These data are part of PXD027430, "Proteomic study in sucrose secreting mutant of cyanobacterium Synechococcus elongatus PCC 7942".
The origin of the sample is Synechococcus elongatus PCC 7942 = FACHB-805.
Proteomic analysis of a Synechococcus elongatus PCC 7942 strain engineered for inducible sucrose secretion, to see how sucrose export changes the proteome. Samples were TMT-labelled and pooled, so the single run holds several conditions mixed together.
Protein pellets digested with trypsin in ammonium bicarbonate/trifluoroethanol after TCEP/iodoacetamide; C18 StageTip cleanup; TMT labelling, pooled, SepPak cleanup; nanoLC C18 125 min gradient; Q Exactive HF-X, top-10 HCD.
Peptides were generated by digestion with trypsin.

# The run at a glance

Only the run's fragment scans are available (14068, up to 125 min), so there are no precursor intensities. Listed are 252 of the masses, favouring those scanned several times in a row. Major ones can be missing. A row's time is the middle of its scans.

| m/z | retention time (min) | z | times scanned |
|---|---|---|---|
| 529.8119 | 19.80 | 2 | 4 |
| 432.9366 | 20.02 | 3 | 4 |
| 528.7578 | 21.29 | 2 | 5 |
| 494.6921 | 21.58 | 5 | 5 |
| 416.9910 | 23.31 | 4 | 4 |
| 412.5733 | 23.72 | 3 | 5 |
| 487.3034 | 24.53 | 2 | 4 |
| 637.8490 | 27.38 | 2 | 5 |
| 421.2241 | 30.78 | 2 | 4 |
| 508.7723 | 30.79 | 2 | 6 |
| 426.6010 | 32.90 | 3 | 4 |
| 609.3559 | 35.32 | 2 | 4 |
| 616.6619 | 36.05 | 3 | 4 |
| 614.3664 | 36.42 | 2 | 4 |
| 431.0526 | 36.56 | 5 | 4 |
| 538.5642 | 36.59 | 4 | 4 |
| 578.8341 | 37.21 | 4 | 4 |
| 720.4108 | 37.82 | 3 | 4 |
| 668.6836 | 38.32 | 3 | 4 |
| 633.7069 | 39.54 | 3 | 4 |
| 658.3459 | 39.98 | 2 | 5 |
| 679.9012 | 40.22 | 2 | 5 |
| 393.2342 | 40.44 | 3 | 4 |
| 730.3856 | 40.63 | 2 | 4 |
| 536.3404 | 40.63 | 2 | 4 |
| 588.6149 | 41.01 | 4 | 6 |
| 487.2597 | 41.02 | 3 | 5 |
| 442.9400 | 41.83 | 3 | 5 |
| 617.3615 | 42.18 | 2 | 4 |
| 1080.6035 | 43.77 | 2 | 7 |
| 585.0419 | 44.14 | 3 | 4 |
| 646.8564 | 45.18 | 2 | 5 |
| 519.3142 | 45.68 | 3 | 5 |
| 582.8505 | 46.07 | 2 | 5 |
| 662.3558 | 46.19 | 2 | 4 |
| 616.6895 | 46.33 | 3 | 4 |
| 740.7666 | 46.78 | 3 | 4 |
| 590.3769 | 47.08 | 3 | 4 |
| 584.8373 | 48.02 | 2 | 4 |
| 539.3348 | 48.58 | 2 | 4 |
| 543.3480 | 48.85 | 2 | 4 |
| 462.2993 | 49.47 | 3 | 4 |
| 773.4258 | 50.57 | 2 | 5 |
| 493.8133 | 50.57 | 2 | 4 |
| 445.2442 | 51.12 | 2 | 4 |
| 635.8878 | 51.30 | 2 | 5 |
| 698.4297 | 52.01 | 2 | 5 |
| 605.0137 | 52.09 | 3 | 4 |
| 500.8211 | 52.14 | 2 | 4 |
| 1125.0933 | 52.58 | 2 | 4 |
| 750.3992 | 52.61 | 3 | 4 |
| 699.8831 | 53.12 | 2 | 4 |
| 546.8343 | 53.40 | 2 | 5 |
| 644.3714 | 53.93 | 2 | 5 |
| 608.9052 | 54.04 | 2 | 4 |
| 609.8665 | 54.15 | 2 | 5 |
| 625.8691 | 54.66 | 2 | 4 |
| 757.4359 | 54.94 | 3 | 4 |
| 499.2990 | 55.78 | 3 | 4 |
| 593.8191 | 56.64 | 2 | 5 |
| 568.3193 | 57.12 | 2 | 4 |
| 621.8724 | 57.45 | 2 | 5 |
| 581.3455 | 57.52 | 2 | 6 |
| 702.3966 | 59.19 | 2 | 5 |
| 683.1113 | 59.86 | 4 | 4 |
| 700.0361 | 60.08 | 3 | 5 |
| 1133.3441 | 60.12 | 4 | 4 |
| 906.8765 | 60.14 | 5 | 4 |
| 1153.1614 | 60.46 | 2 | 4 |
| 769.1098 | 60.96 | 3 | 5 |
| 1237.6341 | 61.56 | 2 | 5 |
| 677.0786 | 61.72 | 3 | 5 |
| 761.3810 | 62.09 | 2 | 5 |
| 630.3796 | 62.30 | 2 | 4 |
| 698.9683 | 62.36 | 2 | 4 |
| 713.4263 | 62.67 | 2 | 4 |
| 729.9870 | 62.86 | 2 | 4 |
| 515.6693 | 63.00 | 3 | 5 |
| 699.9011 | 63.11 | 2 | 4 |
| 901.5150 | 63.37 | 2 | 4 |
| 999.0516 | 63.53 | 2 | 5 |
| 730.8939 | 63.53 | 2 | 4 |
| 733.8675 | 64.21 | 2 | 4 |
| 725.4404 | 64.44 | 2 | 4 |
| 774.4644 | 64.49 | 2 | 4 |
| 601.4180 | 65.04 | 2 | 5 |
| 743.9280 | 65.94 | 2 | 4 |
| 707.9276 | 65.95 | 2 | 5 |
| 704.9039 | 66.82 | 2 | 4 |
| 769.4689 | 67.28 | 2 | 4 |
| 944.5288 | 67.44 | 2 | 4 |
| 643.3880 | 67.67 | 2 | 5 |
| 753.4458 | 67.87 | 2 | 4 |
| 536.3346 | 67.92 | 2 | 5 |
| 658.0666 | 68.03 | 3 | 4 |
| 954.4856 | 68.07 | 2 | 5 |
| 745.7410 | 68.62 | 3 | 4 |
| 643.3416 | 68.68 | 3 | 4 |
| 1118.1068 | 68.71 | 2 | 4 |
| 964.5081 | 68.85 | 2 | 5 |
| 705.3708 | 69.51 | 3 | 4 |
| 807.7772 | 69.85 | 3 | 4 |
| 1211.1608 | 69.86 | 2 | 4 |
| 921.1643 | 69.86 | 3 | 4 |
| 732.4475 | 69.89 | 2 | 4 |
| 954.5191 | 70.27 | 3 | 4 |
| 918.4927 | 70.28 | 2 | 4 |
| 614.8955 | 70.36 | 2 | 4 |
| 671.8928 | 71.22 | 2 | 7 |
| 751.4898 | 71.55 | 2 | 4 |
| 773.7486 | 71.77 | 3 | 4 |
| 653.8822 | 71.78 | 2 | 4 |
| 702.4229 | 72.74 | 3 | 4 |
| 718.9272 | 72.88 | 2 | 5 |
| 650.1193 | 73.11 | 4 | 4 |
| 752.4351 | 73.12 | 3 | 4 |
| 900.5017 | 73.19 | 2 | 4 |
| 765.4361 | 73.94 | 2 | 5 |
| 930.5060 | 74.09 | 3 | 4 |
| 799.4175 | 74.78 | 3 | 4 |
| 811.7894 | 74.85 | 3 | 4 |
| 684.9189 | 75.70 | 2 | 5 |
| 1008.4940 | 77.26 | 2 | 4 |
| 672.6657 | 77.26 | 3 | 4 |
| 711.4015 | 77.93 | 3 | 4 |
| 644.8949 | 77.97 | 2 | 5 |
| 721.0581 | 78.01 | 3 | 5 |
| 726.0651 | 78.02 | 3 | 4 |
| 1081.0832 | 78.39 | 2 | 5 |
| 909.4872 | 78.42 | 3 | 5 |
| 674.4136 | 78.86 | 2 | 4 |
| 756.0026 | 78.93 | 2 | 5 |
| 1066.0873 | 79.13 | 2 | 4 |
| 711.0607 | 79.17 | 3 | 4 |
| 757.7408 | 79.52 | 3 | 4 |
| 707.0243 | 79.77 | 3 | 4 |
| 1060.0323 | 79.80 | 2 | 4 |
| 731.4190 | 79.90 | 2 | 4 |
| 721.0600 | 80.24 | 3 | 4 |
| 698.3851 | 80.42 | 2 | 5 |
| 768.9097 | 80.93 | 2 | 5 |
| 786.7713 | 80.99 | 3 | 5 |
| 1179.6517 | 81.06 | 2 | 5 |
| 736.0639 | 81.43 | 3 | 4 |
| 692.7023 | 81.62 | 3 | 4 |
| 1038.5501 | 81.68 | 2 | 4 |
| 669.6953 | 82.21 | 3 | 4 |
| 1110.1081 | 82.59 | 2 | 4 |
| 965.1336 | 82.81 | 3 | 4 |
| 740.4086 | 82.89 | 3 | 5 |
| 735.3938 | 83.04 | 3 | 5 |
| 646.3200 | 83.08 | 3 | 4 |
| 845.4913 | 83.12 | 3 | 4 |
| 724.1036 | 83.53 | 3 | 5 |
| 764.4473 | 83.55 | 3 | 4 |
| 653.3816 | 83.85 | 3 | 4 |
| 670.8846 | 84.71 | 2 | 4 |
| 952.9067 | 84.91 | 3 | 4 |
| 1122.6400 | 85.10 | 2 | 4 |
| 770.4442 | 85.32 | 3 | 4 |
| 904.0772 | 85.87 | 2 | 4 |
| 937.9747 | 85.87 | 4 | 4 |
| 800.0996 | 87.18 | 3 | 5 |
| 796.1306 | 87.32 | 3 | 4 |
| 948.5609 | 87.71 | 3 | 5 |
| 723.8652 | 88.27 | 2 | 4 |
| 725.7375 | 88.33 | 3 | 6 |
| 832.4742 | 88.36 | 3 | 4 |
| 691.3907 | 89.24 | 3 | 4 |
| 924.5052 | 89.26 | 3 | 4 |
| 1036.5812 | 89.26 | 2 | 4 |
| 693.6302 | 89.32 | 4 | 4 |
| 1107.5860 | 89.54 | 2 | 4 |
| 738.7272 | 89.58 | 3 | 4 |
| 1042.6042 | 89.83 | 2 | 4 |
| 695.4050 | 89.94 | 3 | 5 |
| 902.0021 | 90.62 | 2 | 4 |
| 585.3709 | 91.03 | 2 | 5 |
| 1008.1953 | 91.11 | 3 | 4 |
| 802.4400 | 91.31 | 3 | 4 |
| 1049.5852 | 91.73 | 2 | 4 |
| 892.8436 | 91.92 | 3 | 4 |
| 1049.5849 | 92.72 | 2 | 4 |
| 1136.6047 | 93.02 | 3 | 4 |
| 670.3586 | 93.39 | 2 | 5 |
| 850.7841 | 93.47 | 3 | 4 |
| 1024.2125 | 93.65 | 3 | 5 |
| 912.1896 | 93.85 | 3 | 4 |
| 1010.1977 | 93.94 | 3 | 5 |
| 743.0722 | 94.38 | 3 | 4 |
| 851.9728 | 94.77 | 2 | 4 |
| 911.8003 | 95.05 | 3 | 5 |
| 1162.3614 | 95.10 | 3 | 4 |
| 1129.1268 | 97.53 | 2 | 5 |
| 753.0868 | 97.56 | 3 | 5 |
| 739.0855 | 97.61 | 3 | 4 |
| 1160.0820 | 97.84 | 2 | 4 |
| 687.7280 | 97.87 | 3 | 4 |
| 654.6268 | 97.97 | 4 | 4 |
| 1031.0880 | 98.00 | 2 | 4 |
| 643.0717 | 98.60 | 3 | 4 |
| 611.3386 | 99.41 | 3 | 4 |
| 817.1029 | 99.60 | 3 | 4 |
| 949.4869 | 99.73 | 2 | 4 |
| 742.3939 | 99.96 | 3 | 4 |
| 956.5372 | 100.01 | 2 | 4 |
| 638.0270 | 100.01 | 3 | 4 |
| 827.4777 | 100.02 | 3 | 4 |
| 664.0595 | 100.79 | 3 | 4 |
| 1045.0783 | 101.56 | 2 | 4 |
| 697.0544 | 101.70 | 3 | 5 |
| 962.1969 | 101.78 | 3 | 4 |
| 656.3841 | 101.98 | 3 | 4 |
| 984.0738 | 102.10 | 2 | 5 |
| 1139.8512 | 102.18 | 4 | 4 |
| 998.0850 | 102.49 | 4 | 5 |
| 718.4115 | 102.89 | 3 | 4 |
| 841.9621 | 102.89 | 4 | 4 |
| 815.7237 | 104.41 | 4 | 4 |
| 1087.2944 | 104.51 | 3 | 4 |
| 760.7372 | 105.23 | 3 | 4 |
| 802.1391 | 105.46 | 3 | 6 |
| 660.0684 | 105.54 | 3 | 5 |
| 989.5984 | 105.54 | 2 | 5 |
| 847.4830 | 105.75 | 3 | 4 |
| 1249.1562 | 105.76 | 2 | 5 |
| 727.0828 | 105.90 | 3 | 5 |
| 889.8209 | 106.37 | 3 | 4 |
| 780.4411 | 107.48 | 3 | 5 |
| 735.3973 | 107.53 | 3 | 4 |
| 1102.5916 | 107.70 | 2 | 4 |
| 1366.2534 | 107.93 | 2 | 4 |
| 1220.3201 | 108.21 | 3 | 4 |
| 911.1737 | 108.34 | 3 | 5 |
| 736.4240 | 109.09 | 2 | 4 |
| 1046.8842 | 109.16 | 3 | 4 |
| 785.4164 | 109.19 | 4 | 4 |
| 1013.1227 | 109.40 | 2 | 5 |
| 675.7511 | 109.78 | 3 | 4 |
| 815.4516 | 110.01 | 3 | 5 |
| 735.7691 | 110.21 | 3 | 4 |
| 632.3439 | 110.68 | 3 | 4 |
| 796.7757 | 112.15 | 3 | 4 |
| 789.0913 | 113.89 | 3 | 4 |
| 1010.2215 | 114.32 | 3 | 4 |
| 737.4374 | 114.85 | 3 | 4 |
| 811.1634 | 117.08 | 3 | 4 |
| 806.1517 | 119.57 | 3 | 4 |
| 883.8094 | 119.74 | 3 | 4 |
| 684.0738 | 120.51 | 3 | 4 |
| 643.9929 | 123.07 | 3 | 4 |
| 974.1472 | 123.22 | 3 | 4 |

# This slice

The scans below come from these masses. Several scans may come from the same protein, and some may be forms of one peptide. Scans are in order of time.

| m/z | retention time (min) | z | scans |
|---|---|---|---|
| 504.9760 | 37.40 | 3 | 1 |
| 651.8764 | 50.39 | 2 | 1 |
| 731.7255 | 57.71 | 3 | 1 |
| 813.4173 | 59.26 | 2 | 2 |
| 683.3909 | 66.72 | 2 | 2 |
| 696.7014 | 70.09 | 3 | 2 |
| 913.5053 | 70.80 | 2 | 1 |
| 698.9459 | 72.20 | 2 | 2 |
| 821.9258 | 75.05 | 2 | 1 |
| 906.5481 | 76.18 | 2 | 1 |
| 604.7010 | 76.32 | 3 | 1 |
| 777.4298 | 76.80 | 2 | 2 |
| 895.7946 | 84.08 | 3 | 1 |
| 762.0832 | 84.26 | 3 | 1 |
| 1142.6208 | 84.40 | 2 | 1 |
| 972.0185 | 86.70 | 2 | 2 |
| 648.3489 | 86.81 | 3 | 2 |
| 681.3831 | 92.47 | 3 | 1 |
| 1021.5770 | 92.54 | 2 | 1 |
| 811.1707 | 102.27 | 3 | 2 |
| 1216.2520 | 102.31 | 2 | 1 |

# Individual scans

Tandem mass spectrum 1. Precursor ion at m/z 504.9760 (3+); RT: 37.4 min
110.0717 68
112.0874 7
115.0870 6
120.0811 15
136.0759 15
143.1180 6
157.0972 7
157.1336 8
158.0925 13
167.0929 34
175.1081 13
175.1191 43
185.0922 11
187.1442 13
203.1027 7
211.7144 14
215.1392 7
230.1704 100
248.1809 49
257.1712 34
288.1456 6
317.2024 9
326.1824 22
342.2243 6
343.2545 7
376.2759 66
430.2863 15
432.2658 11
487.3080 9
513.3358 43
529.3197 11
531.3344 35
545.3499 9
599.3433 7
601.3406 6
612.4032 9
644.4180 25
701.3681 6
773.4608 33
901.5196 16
Labelled peaks:
ion	m/z
y1	376.2759
y2	513.3358
y2^2+	257.1712
y3	612.4032
b1	317.2024
b2	430.2863
b3	531.3344
b4	644.4180
b5	773.4608
b6	901.5196
int. IT-28	187.1442
int. IT	215.1392
H immonium	110.0717
tag ion	230.1704
Interpretation: [TMT6plex]-SITLEQVHK[TMT6plex]
Reliability: 99%

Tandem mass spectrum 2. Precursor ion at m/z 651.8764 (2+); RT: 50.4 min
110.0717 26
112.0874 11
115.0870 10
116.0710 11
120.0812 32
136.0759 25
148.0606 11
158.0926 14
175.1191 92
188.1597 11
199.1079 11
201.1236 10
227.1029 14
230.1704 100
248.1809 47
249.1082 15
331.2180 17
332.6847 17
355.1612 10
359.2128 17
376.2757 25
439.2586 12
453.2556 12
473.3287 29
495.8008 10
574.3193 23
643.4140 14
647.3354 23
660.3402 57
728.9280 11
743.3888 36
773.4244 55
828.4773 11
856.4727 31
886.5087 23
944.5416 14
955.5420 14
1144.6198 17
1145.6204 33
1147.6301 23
Labelled peaks:
ion	m/z
y1	175.1191
y5	643.4140
y8	944.5416
b1	359.2128
b4	660.3402
b5	773.4244
b6	886.5087
y1-17	158.0926
a1	331.2180
R-17 immonium	112.0874
tag ion	230.1704
Interpretation: [TMT6plex]-ETAELILER
Reliability: 99%

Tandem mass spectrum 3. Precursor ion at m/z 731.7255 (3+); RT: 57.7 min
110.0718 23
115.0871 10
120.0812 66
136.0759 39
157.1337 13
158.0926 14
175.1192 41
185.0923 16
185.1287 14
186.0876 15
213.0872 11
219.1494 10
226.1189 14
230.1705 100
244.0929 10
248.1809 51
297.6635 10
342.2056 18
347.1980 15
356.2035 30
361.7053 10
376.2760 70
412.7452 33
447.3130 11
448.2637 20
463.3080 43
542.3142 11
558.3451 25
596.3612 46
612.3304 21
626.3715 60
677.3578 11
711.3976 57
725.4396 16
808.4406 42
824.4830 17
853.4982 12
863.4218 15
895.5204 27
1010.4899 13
Labelled peaks:
ion	m/z
y1	376.2760
y3	596.3612
y5	808.4406
b4	612.3304
b5	711.3976
b5^2+	356.2035
b6	824.4830
b6^2+	412.7452
b7	895.5204
b7^2+	448.2637
b4-18^2+	297.6635
b5-18^2+	347.1980
int. IA-28	157.1337
int. DP-28	185.0923
int. IA	185.1287
int. DP	213.0872
H immonium	110.0718
F immonium	120.0812
Y immonium	136.0759
tag ion	230.1705
Interpretation: [TMT6plex]-HGSTVIAFVEDPDGYK[TMT6plex]
Reliability: 90%

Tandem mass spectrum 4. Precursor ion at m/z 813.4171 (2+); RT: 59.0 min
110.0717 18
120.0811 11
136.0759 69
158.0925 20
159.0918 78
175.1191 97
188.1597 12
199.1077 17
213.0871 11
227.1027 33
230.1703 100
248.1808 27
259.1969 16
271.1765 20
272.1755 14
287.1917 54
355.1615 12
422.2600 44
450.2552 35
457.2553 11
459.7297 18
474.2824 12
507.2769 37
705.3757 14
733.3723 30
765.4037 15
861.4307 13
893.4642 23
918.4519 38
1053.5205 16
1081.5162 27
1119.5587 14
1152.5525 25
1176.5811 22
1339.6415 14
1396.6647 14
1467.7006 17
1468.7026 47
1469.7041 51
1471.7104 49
Labelled peaks:
ion	m/z
y1	175.1191
y3	474.2824
y6	765.4037
y7	893.4642
y9	1119.5587
y10	1176.5811
y11	1339.6415
b1	287.1917
b2	450.2552
b3	507.2769
b5	733.3723
b6	861.4307
b7	918.4519
b8	1081.5162
b9	1152.5525
y1-17	158.0925
y2-17	271.1765
y3-17	457.2553
a1	259.1969
a2	422.2600
a5	705.3757
a8	1053.5205
int. PE-28	199.1077
int. PE	227.1027
int. PEQ	355.1615
Y immonium	136.0759
W immonium	159.0918
tag ion	230.1703
Interpretation: [TMT6plex]-GYGPEQGYAWLR
Reliability: 99%

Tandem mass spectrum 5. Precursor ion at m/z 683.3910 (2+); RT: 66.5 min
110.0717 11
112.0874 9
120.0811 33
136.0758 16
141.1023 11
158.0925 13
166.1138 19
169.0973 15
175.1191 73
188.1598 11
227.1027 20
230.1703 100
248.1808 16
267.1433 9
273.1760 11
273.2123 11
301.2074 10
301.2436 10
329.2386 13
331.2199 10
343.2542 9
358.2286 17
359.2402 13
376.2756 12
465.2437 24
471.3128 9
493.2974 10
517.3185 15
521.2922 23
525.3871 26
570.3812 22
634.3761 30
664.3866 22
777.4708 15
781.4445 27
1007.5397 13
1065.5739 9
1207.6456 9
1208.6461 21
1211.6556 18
Labelled peaks:
ion	m/z
y1	175.1191
y3	359.2402
y9	1065.5739
b1	301.2074
b2	358.2286
b3	521.2922
b4	634.3761
b5	781.4445
b7	1007.5397
y1-17	158.0925
a1	273.2123
a3	493.2974
R-17 immonium	112.0874
F immonium	120.0811
Y immonium	136.0758
tag ion	230.1703
Interpretation: [TMT6plex]-AGYLFPEIAR
Reliability: 99%

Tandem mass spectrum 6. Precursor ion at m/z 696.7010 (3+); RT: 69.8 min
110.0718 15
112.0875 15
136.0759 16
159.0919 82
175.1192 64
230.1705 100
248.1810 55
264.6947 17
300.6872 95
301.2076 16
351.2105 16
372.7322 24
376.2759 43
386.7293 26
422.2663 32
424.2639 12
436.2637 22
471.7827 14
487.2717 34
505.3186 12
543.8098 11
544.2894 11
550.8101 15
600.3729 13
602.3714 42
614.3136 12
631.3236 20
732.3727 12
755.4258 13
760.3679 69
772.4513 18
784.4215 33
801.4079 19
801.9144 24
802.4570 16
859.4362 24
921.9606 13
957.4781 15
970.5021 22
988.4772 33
Labelled peaks:
ion	m/z
y1	175.1192
y8^2+	550.8101
y13^2+	801.4079
b1	301.2076
b3	487.2717
b4	544.2894
b5	631.3236
b6	760.3679
b7	859.4362
b8	988.4772
y4-17	614.3136
y6-17	784.4215
y7-17	970.5021
a6	732.3727
R-17 immonium	112.0875
W immonium	159.0919
tag ion	230.1705
y13^2+ M+1	801.9144
Interpretation: [TMT6plex]-AADGSEVELWGLWNRR
Reliability: 99%

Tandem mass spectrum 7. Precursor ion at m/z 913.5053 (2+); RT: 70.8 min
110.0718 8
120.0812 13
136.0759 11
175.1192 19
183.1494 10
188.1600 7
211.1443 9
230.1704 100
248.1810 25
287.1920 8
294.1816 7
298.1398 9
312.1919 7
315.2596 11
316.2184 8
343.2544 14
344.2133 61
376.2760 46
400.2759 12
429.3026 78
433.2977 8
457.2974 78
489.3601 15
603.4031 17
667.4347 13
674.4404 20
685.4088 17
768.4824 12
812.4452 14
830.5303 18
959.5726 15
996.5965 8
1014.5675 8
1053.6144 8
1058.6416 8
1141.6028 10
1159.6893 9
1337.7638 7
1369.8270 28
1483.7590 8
Labelled peaks:
ion	m/z
y1	175.1192
y7	812.4452
y10	1141.6028
y14	1483.7590
b1	343.2544
b2	400.2759
b5	685.4088
b8	1014.5675
a1	315.2596
tag ion	230.1704
Interpretation: [TMT6plex]-LGIGDVTEPLPVAC[Carbamidomethyl]R
Reliability: 90%
Likely also present: [TMT6plex]-GGIPLTVEGVANIK[TMT6plex] (2+, m/z 913.56): b2 344.2133, y1 376.2760, b3 457.2974, y2 489.3601, y3 603.4031, b5 667.4347, y4 674.4404, b6 768.4824, y6 830.5303, y7 959.5726, b8 996.5965, b9 1053.6144, y8 1058.6416, y9 1159.6893, b12 1337.7638, y11 1369.8270

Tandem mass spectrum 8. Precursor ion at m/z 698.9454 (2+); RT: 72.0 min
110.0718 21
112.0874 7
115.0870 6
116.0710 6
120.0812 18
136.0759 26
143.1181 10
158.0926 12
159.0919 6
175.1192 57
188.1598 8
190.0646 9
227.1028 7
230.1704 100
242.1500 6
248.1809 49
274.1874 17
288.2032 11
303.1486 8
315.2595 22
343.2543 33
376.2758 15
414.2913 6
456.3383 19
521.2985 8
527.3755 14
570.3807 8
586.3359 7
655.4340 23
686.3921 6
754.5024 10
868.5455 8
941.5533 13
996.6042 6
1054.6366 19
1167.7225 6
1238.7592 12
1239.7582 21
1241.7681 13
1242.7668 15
Labelled peaks:
ion	m/z
y1	175.1192
y2	288.2032
y8	941.5533
y9	1054.6366
b1	343.2543
b2	456.3383
b3	527.3755
b4	655.4340
b5	754.5024
b6	868.5455
b7	996.6042
y1-17	158.0926
a1	315.2595
R-17 immonium	112.0874
tag ion	230.1704
Interpretation: [TMT6plex]-LLAQVNQLIR
Reliability: 99%

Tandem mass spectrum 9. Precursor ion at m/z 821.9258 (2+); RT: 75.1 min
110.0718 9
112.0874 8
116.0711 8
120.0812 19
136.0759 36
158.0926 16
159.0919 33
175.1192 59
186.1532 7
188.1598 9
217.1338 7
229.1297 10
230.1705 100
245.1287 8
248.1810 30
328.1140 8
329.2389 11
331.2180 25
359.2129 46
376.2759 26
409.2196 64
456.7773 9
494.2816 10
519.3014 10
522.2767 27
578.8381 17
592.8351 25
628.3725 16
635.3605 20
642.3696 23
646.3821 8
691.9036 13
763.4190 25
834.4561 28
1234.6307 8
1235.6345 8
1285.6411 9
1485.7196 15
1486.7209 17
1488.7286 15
Labelled peaks:
ion	m/z
y1	175.1192
y3	409.2196
b1	359.2129
b2	522.2767
b3	635.3605
b4	763.4190
b5	834.4561
b8	1234.6307
y1-17	158.0926
y2-17	229.1297
a1	331.2180
a2	494.2816
R-17 immonium	112.0874
Y immonium	136.0759
W immonium	159.0919
tag ion	230.1705
b8 M+1	1235.6345
Interpretation: [TMT6plex]-EYLQAWVDYAR
Reliability: 99%

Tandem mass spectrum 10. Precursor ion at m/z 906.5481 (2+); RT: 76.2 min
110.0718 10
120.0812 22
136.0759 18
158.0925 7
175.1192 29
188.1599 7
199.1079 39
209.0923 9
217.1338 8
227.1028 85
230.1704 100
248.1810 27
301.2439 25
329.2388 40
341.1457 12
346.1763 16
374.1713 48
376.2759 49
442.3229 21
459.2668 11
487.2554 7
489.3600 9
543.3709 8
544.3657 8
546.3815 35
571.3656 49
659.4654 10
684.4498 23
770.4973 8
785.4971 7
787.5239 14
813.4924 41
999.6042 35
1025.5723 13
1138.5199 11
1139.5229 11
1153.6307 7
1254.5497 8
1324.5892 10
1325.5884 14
Labelled peaks:
ion	m/z
y1	376.2759
y2	489.3600
y3	546.3815
y4	659.4654
y5	787.5239
y7	999.6042
b1	329.2388
b2	442.3229
b3	571.3656
b4	684.4498
b5	813.4924
b7	1025.5723
b8	1153.6307
y5-17	770.4973
a1	301.2439
a3	543.3709
a5	785.4971
int. EP-28	199.1079
int. EP-18	209.0923
int. EP	227.1028
int. PDQ	341.1457
tag ion	230.1704
Interpretation: [TMT6plex]-VLELEPDQIGIK[TMT6plex]
Reliability: 99%

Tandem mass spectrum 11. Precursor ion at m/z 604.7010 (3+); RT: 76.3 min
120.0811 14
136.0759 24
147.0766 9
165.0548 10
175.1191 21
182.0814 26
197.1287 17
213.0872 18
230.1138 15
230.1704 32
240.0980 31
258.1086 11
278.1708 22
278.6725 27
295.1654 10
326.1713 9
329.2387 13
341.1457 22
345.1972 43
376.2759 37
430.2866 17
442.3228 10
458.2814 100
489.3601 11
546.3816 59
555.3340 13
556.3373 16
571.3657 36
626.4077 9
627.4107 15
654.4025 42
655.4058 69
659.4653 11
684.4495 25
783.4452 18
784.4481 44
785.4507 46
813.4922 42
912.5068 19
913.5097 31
The same neutral mass as scan 10, in a different charge state and at about the same time. The peaks in common include scan 10's b2, b3, b4, b5, y1, y2, y3 and y4.
Labelled peaks:
ion	m/z
y1	376.2759
y2	489.3601
y3	546.3816
y4	659.4653
b1	329.2387
b2	442.3228
b3	571.3657
b4	684.4495
b5	813.4922
int. PDQ	341.1457
tag ion	230.1704
Interpretation: [TMT6plex]-VLELEPDQIGIK[TMT6plex]
Reliability: 99%

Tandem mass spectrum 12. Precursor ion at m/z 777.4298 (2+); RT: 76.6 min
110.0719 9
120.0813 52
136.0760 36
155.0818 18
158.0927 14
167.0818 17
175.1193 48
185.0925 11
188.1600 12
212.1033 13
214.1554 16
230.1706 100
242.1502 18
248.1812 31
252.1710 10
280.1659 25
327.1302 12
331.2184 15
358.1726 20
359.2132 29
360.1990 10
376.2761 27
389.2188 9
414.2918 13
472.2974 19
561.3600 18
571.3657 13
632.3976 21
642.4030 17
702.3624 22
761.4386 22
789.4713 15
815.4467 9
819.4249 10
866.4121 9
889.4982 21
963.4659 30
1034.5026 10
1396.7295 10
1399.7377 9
Labelled peaks:
ion	m/z
y1	175.1193
y3	360.1990
b1	359.2132
b2	472.2974
b3	571.3657
b4	642.4030
b5	789.4713
y1-17	158.0927
a1	331.2184
F immonium	120.0813
Y immonium	136.0760
tag ion	230.1706
Interpretation: [TMT6plex]-ELVAFYLENAR
Reliability: 99%

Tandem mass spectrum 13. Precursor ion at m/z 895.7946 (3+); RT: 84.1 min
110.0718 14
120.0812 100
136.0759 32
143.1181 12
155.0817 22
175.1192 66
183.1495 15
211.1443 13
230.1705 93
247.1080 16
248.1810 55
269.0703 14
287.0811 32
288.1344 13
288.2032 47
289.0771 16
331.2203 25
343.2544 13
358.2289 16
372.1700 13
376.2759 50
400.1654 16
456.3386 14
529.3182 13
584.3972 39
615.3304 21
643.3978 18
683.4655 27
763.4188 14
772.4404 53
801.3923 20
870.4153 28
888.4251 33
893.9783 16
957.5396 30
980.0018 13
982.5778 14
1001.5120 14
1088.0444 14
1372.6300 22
Labelled peaks:
ion	m/z
y1	175.1192
y8	870.4153
y14	1372.6300
b1	343.2544
b2	456.3386
b3	584.3972
b4	683.4655
b6	957.5396
F immonium	120.0812
Y immonium	136.0759
tag ion	230.1705
Interpretation: [TMT6plex]-LLQVC[Carbamidomethyl]NVVGTPGSGFGAAGEGYFR
Reliability: 90%

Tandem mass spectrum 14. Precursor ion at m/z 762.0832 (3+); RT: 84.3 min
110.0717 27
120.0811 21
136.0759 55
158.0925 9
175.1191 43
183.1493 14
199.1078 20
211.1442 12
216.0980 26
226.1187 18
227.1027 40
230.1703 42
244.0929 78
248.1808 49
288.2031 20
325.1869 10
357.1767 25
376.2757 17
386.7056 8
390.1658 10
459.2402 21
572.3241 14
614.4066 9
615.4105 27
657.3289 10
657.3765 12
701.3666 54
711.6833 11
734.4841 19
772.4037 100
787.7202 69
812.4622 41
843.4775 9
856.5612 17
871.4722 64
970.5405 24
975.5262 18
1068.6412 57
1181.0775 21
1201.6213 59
Labelled peaks:
ion	m/z
y1	175.1191
y2	288.2031
y7	812.4622
y8	975.5262
y10	1201.6213
b2	459.2402
b3	572.3241
b4	701.3666
b5	772.4037
b6	871.4722
b7	970.5405
y1-17	158.0925
a6	843.4775
int. LP-28	183.1493
int. PE-28	199.1078
int. LP	211.1442
int. PQ	226.1187
int. PE	227.1027
int. PQV	325.1869
int. PEY	390.1658
Y immonium	136.0759
tag ion	230.1703
Interpretation: [TMT6plex]-NDLEAVVLPEYPQVAELR
Reliability: 99%

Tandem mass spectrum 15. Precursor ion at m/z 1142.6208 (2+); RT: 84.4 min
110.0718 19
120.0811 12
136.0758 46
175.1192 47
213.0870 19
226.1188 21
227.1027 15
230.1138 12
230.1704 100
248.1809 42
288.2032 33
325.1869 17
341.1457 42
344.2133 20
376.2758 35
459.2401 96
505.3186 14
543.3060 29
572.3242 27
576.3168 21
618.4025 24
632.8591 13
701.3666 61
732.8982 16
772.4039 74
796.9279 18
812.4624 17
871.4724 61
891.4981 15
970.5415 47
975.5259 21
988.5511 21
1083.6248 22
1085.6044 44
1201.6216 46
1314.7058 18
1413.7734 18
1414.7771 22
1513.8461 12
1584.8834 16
Same neutral mass as scan 14, at another charge and at about the same time. Shared peaks include that scan's b5, b6, b7, y1, y2, y7, y8 and y10.
Labelled peaks:
ion	m/z
y1	175.1192
y2	288.2032
y7	812.4624
y8	975.5259
y10	1201.6216
y11	1314.7058
y12	1413.7734
b1	344.2133
b2	459.2401
b3	572.3242
b4	701.3666
b5	772.4039
b6	871.4724
b7	970.5415
b8	1083.6248
int. PQ	226.1188
int. PE	227.1027
int. PQV	325.1869
Y immonium	136.0758
tag ion	230.1704
y12 M+1	1414.7771
Interpretation: [TMT6plex]-NDLEAVVLPEYPQVAELR
Reliability: 99%

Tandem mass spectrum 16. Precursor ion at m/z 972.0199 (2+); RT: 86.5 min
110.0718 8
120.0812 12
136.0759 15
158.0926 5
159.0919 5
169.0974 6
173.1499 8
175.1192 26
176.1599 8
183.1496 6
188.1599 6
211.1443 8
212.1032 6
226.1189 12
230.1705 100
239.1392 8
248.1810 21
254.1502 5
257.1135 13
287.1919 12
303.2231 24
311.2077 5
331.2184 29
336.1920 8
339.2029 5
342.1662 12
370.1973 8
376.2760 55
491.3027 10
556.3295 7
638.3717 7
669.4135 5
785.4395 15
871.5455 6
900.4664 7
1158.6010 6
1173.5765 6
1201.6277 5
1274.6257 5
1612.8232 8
Labelled peaks:
ion	m/z
y1	376.2760
y2	491.3027
y3	638.3717
y4	785.4395
y5	900.4664
y7	1173.5765
y8	1274.6257
y12	1612.8232
b1	331.2184
b4	556.3295
b5	669.4135
b9	1158.6010
a1	303.2231
int. PAG	226.1189
int. PAGL	339.2029
F immonium	120.0812
W immonium	159.0919
tag ion	230.1705
Interpretation: [TMT6plex]-TPAGLTSWDFFDK[TMT6plex]
Reliability: 99%

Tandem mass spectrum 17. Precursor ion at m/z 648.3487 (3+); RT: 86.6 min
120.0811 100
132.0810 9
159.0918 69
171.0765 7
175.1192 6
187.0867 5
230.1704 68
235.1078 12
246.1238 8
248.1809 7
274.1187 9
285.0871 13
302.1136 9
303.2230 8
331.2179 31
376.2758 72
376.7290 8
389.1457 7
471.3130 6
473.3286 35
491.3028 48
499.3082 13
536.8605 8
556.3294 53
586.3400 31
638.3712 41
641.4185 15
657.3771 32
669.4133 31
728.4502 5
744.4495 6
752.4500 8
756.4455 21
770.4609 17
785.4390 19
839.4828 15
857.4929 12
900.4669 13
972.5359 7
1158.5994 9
Same neutral mass as scan 16, at another charge and at about the same time. Recurring here: that scan's b4, b5, b9, y1, y2, y3, y4 and y5.
Labelled peaks:
ion	m/z
y1	376.2758
y2	491.3028
y3	638.3712
y4	785.4390
y5	900.4669
b1	331.2179
b3	499.3082
b4	556.3294
b5	669.4133
b6	770.4609
b7	857.4929
b9	1158.5994
b6-18	752.4500
b7-18	839.4828
a1	303.2230
a3	471.3130
a5	641.4185
int. SW-28	246.1238
int. SW	274.1187
int. WD	302.1136
int. SWD	389.1457
F immonium	120.0811
W immonium	159.0918
tag ion	230.1704
Interpretation: [TMT6plex]-TPAGLTSWDFFDK[TMT6plex]
Reliability: 99%

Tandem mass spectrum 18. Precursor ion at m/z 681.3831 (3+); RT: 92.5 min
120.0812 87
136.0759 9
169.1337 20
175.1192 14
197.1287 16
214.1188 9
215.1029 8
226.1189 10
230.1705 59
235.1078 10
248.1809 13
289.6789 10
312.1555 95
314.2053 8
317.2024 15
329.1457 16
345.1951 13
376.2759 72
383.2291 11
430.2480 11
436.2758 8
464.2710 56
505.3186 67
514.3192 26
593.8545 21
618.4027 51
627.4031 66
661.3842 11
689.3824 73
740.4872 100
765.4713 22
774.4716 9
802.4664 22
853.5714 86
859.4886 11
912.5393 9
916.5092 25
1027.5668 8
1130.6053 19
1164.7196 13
Labelled peaks:
ion	m/z
y1	376.2759
y2	505.3186
y3	618.4027
y4	765.4713
y5	912.5393
y6	1027.5668
b1	317.2024
b2	464.2710
b4	689.3824
b5	802.4664
b6	859.4886
b7	916.5092
b9	1130.6053
a2	436.2758
a4	661.3842
a5	774.4716
int. GGV	214.1188
int. VD	215.1029
int. PQ	226.1189
int. GGVD	329.1457
F immonium	120.0812
tag ion	230.1705
Interpretation: [TMT6plex]-SFPQIGGVDFFLEK[TMT6plex]
Reliability: 99%

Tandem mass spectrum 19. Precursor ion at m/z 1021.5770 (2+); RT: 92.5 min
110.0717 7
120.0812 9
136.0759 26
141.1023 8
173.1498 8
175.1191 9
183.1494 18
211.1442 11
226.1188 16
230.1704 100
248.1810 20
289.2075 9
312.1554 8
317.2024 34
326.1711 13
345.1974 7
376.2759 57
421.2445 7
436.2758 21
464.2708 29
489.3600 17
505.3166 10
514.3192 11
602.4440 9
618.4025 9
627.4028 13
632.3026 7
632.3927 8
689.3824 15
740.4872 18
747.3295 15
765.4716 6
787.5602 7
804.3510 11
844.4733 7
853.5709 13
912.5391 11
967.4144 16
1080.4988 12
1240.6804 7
The same neutral mass as scan 18, at another charge and at about the same time. The peaks in common include that scan's b1, b2, b4, y1, y2, y3, y4 and y5.
Labelled peaks:
ion	m/z
y1	376.2759
y2	505.3166
y3	618.4025
y4	765.4716
y5	912.5391
y9	1240.6804
b1	317.2024
b2	464.2708
b4	689.3824
a1	289.2075
a2	436.2758
F immonium	120.0812
tag ion	230.1704
Interpretation: [TMT6plex]-SFPQIGGVDFFLEK[TMT6plex]
Reliability: 99%

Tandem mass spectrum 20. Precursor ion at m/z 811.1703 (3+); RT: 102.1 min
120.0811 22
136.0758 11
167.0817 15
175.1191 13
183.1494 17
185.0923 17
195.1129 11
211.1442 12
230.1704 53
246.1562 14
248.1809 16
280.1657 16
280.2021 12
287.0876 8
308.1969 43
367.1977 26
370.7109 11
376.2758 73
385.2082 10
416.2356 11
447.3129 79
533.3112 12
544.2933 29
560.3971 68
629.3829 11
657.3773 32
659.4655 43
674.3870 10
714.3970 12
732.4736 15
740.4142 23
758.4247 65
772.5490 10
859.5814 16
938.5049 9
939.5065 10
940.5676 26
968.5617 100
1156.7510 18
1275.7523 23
Labelled peaks:
ion	m/z
y1	376.2758
y2	447.3129
y3	560.3971
y4	659.4655
y5	772.5490
y6	859.5814
y9	1156.7510
y12^2+	732.4736
b2	416.2356
b3	544.2933
b4	657.3773
b5	758.4247
b7	968.5617
b10	1275.7523
b5-18	740.4142
a4	629.3829
a7	940.5676
int. PS-18	167.0817
int. PL-28	183.1494
int. PS	185.0923
int. PP	195.1129
int. PL	211.1442
int. PLP	308.1969
int. PSLS	385.2082
tag ion	230.1704
Interpretation: [TMT6plex]-GEQLTPLPPLPSLSLVLAK[TMT6plex]
Reliability: 99%

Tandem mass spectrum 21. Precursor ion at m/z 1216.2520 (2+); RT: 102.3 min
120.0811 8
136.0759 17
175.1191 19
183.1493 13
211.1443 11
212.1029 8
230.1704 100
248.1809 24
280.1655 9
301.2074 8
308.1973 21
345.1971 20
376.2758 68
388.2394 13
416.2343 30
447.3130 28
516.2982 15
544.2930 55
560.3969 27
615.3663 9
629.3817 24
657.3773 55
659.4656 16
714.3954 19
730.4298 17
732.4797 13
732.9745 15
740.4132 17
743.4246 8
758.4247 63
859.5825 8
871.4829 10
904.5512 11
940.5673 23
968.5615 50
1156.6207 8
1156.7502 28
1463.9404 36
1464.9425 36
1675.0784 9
Same neutral mass as scan 20, at another charge and at about the same time. Shared peaks include scan 20's b7, y1, y2, y3, y4, y6, y9 and y12^2+.
Labelled peaks:
ion	m/z
y1	376.2758
y2	447.3130
y3	560.3969
y4	659.4656
y6	859.5825
y9	1156.7502
y12	1463.9404
y12^2+	732.4797
b2	416.2343
b3	544.2930
b4	657.3773
b5	758.4247
b7	968.5615
b5-18	740.4132
a2	388.2394
a3	516.2982
a4	629.3817
a5	730.4298
a7	940.5673
int. PL-28	183.1493
int. PL	211.1443
int. PLP	308.1973
tag ion	230.1704
y12 M+1	1464.9425
Interpretation: [TMT6plex]-GEQLTPLPPLPSLSLVLAK[TMT6plex]
Reliability: 99%

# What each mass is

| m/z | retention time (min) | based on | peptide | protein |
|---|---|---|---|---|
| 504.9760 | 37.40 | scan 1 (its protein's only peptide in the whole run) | [TMT6plex]-SITLEQVHK[TMT6plex] | gatC (rests on one peptide) |
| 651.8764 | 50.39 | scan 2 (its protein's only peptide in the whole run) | [TMT6plex]-ETAELILER | Phosphoglycerate mutase (Q31R02) (rests on one peptide) |
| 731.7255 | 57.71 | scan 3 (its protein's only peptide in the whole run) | [TMT6plex]-HGSTVIAFVEDPDGYK[TMT6plex] | lactoylglutathione lyase (Q31QJ9) (rests on one peptide) |
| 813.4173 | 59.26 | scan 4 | [TMT6plex]-GYGPEQGYAWLR | dapL |
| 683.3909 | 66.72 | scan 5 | [TMT6plex]-AGYLFPEIAR | dapL |
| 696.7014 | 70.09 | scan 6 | [TMT6plex]-AADGSEVELWGLWNRR | dapL |
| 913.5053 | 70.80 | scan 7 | [TMT6plex]-LGIGDVTEPLPVAC[Carbamidomethyl]R | dapL |
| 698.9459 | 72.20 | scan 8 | [TMT6plex]-LLAQVNQLIR | ispF |
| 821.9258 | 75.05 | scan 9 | [TMT6plex]-EYLQAWVDYAR | dapL |
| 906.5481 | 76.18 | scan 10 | [TMT6plex]-VLELEPDQIGIK[TMT6plex] | ispF |
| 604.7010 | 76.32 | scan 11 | [TMT6plex]-VLELEPDQIGIK[TMT6plex] | ispF |
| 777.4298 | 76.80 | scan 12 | [TMT6plex]-ELVAFYLENAR | dapL |
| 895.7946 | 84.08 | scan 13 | [TMT6plex]-LLQVC[Carbamidomethyl]NVVGTPGSGFGAAGEGYFR | dapL |
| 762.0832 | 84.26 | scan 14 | [TMT6plex]-NDLEAVVLPEYPQVAELR | ispE |
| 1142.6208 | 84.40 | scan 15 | [TMT6plex]-NDLEAVVLPEYPQVAELR | ispE |
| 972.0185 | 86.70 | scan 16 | [TMT6plex]-TPAGLTSWDFFDK[TMT6plex] | dapL |
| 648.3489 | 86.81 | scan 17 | [TMT6plex]-TPAGLTSWDFFDK[TMT6plex] | dapL |
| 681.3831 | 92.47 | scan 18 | [TMT6plex]-SFPQIGGVDFFLEK[TMT6plex] | ispE |
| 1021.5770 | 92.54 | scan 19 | [TMT6plex]-SFPQIGGVDFFLEK[TMT6plex] | ispE |
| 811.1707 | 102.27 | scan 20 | [TMT6plex]-GEQLTPLPPLPSLSLVLAK[TMT6plex] | ispE |
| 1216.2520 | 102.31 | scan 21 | [TMT6plex]-GEQLTPLPPLPSLSLVLAK[TMT6plex] | ispE |

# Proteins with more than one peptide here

- Scans 4, 5, 6, 7, 9, 12, 13, 16 and 17: 8 peptides of LL-diaminopimelate aminotransferase (dapL, Q31PY6). These scans cover residues 13-22, 39-53, 71-82, 196-206, 271-286, 316-326 and 352-388 of its 411 residues.
- Scans 8, 10 and 11: 2 peptides of 2-C-methyl-D-erythritol 2,4-cyclodiphosphate synthase (ispF, Q31P19). These scans cover residues 79-88 and 122-133 of its 160 residues.
- Scans 14, 15, 18, 19, 20 and 21: 3 peptides of 4-diphosphocytidyl-2-C-methyl-D-erythritol kinase (ispE, Q31RH7). These scans cover residues 79-92, 153-171 and 231-248 of its 314 residues.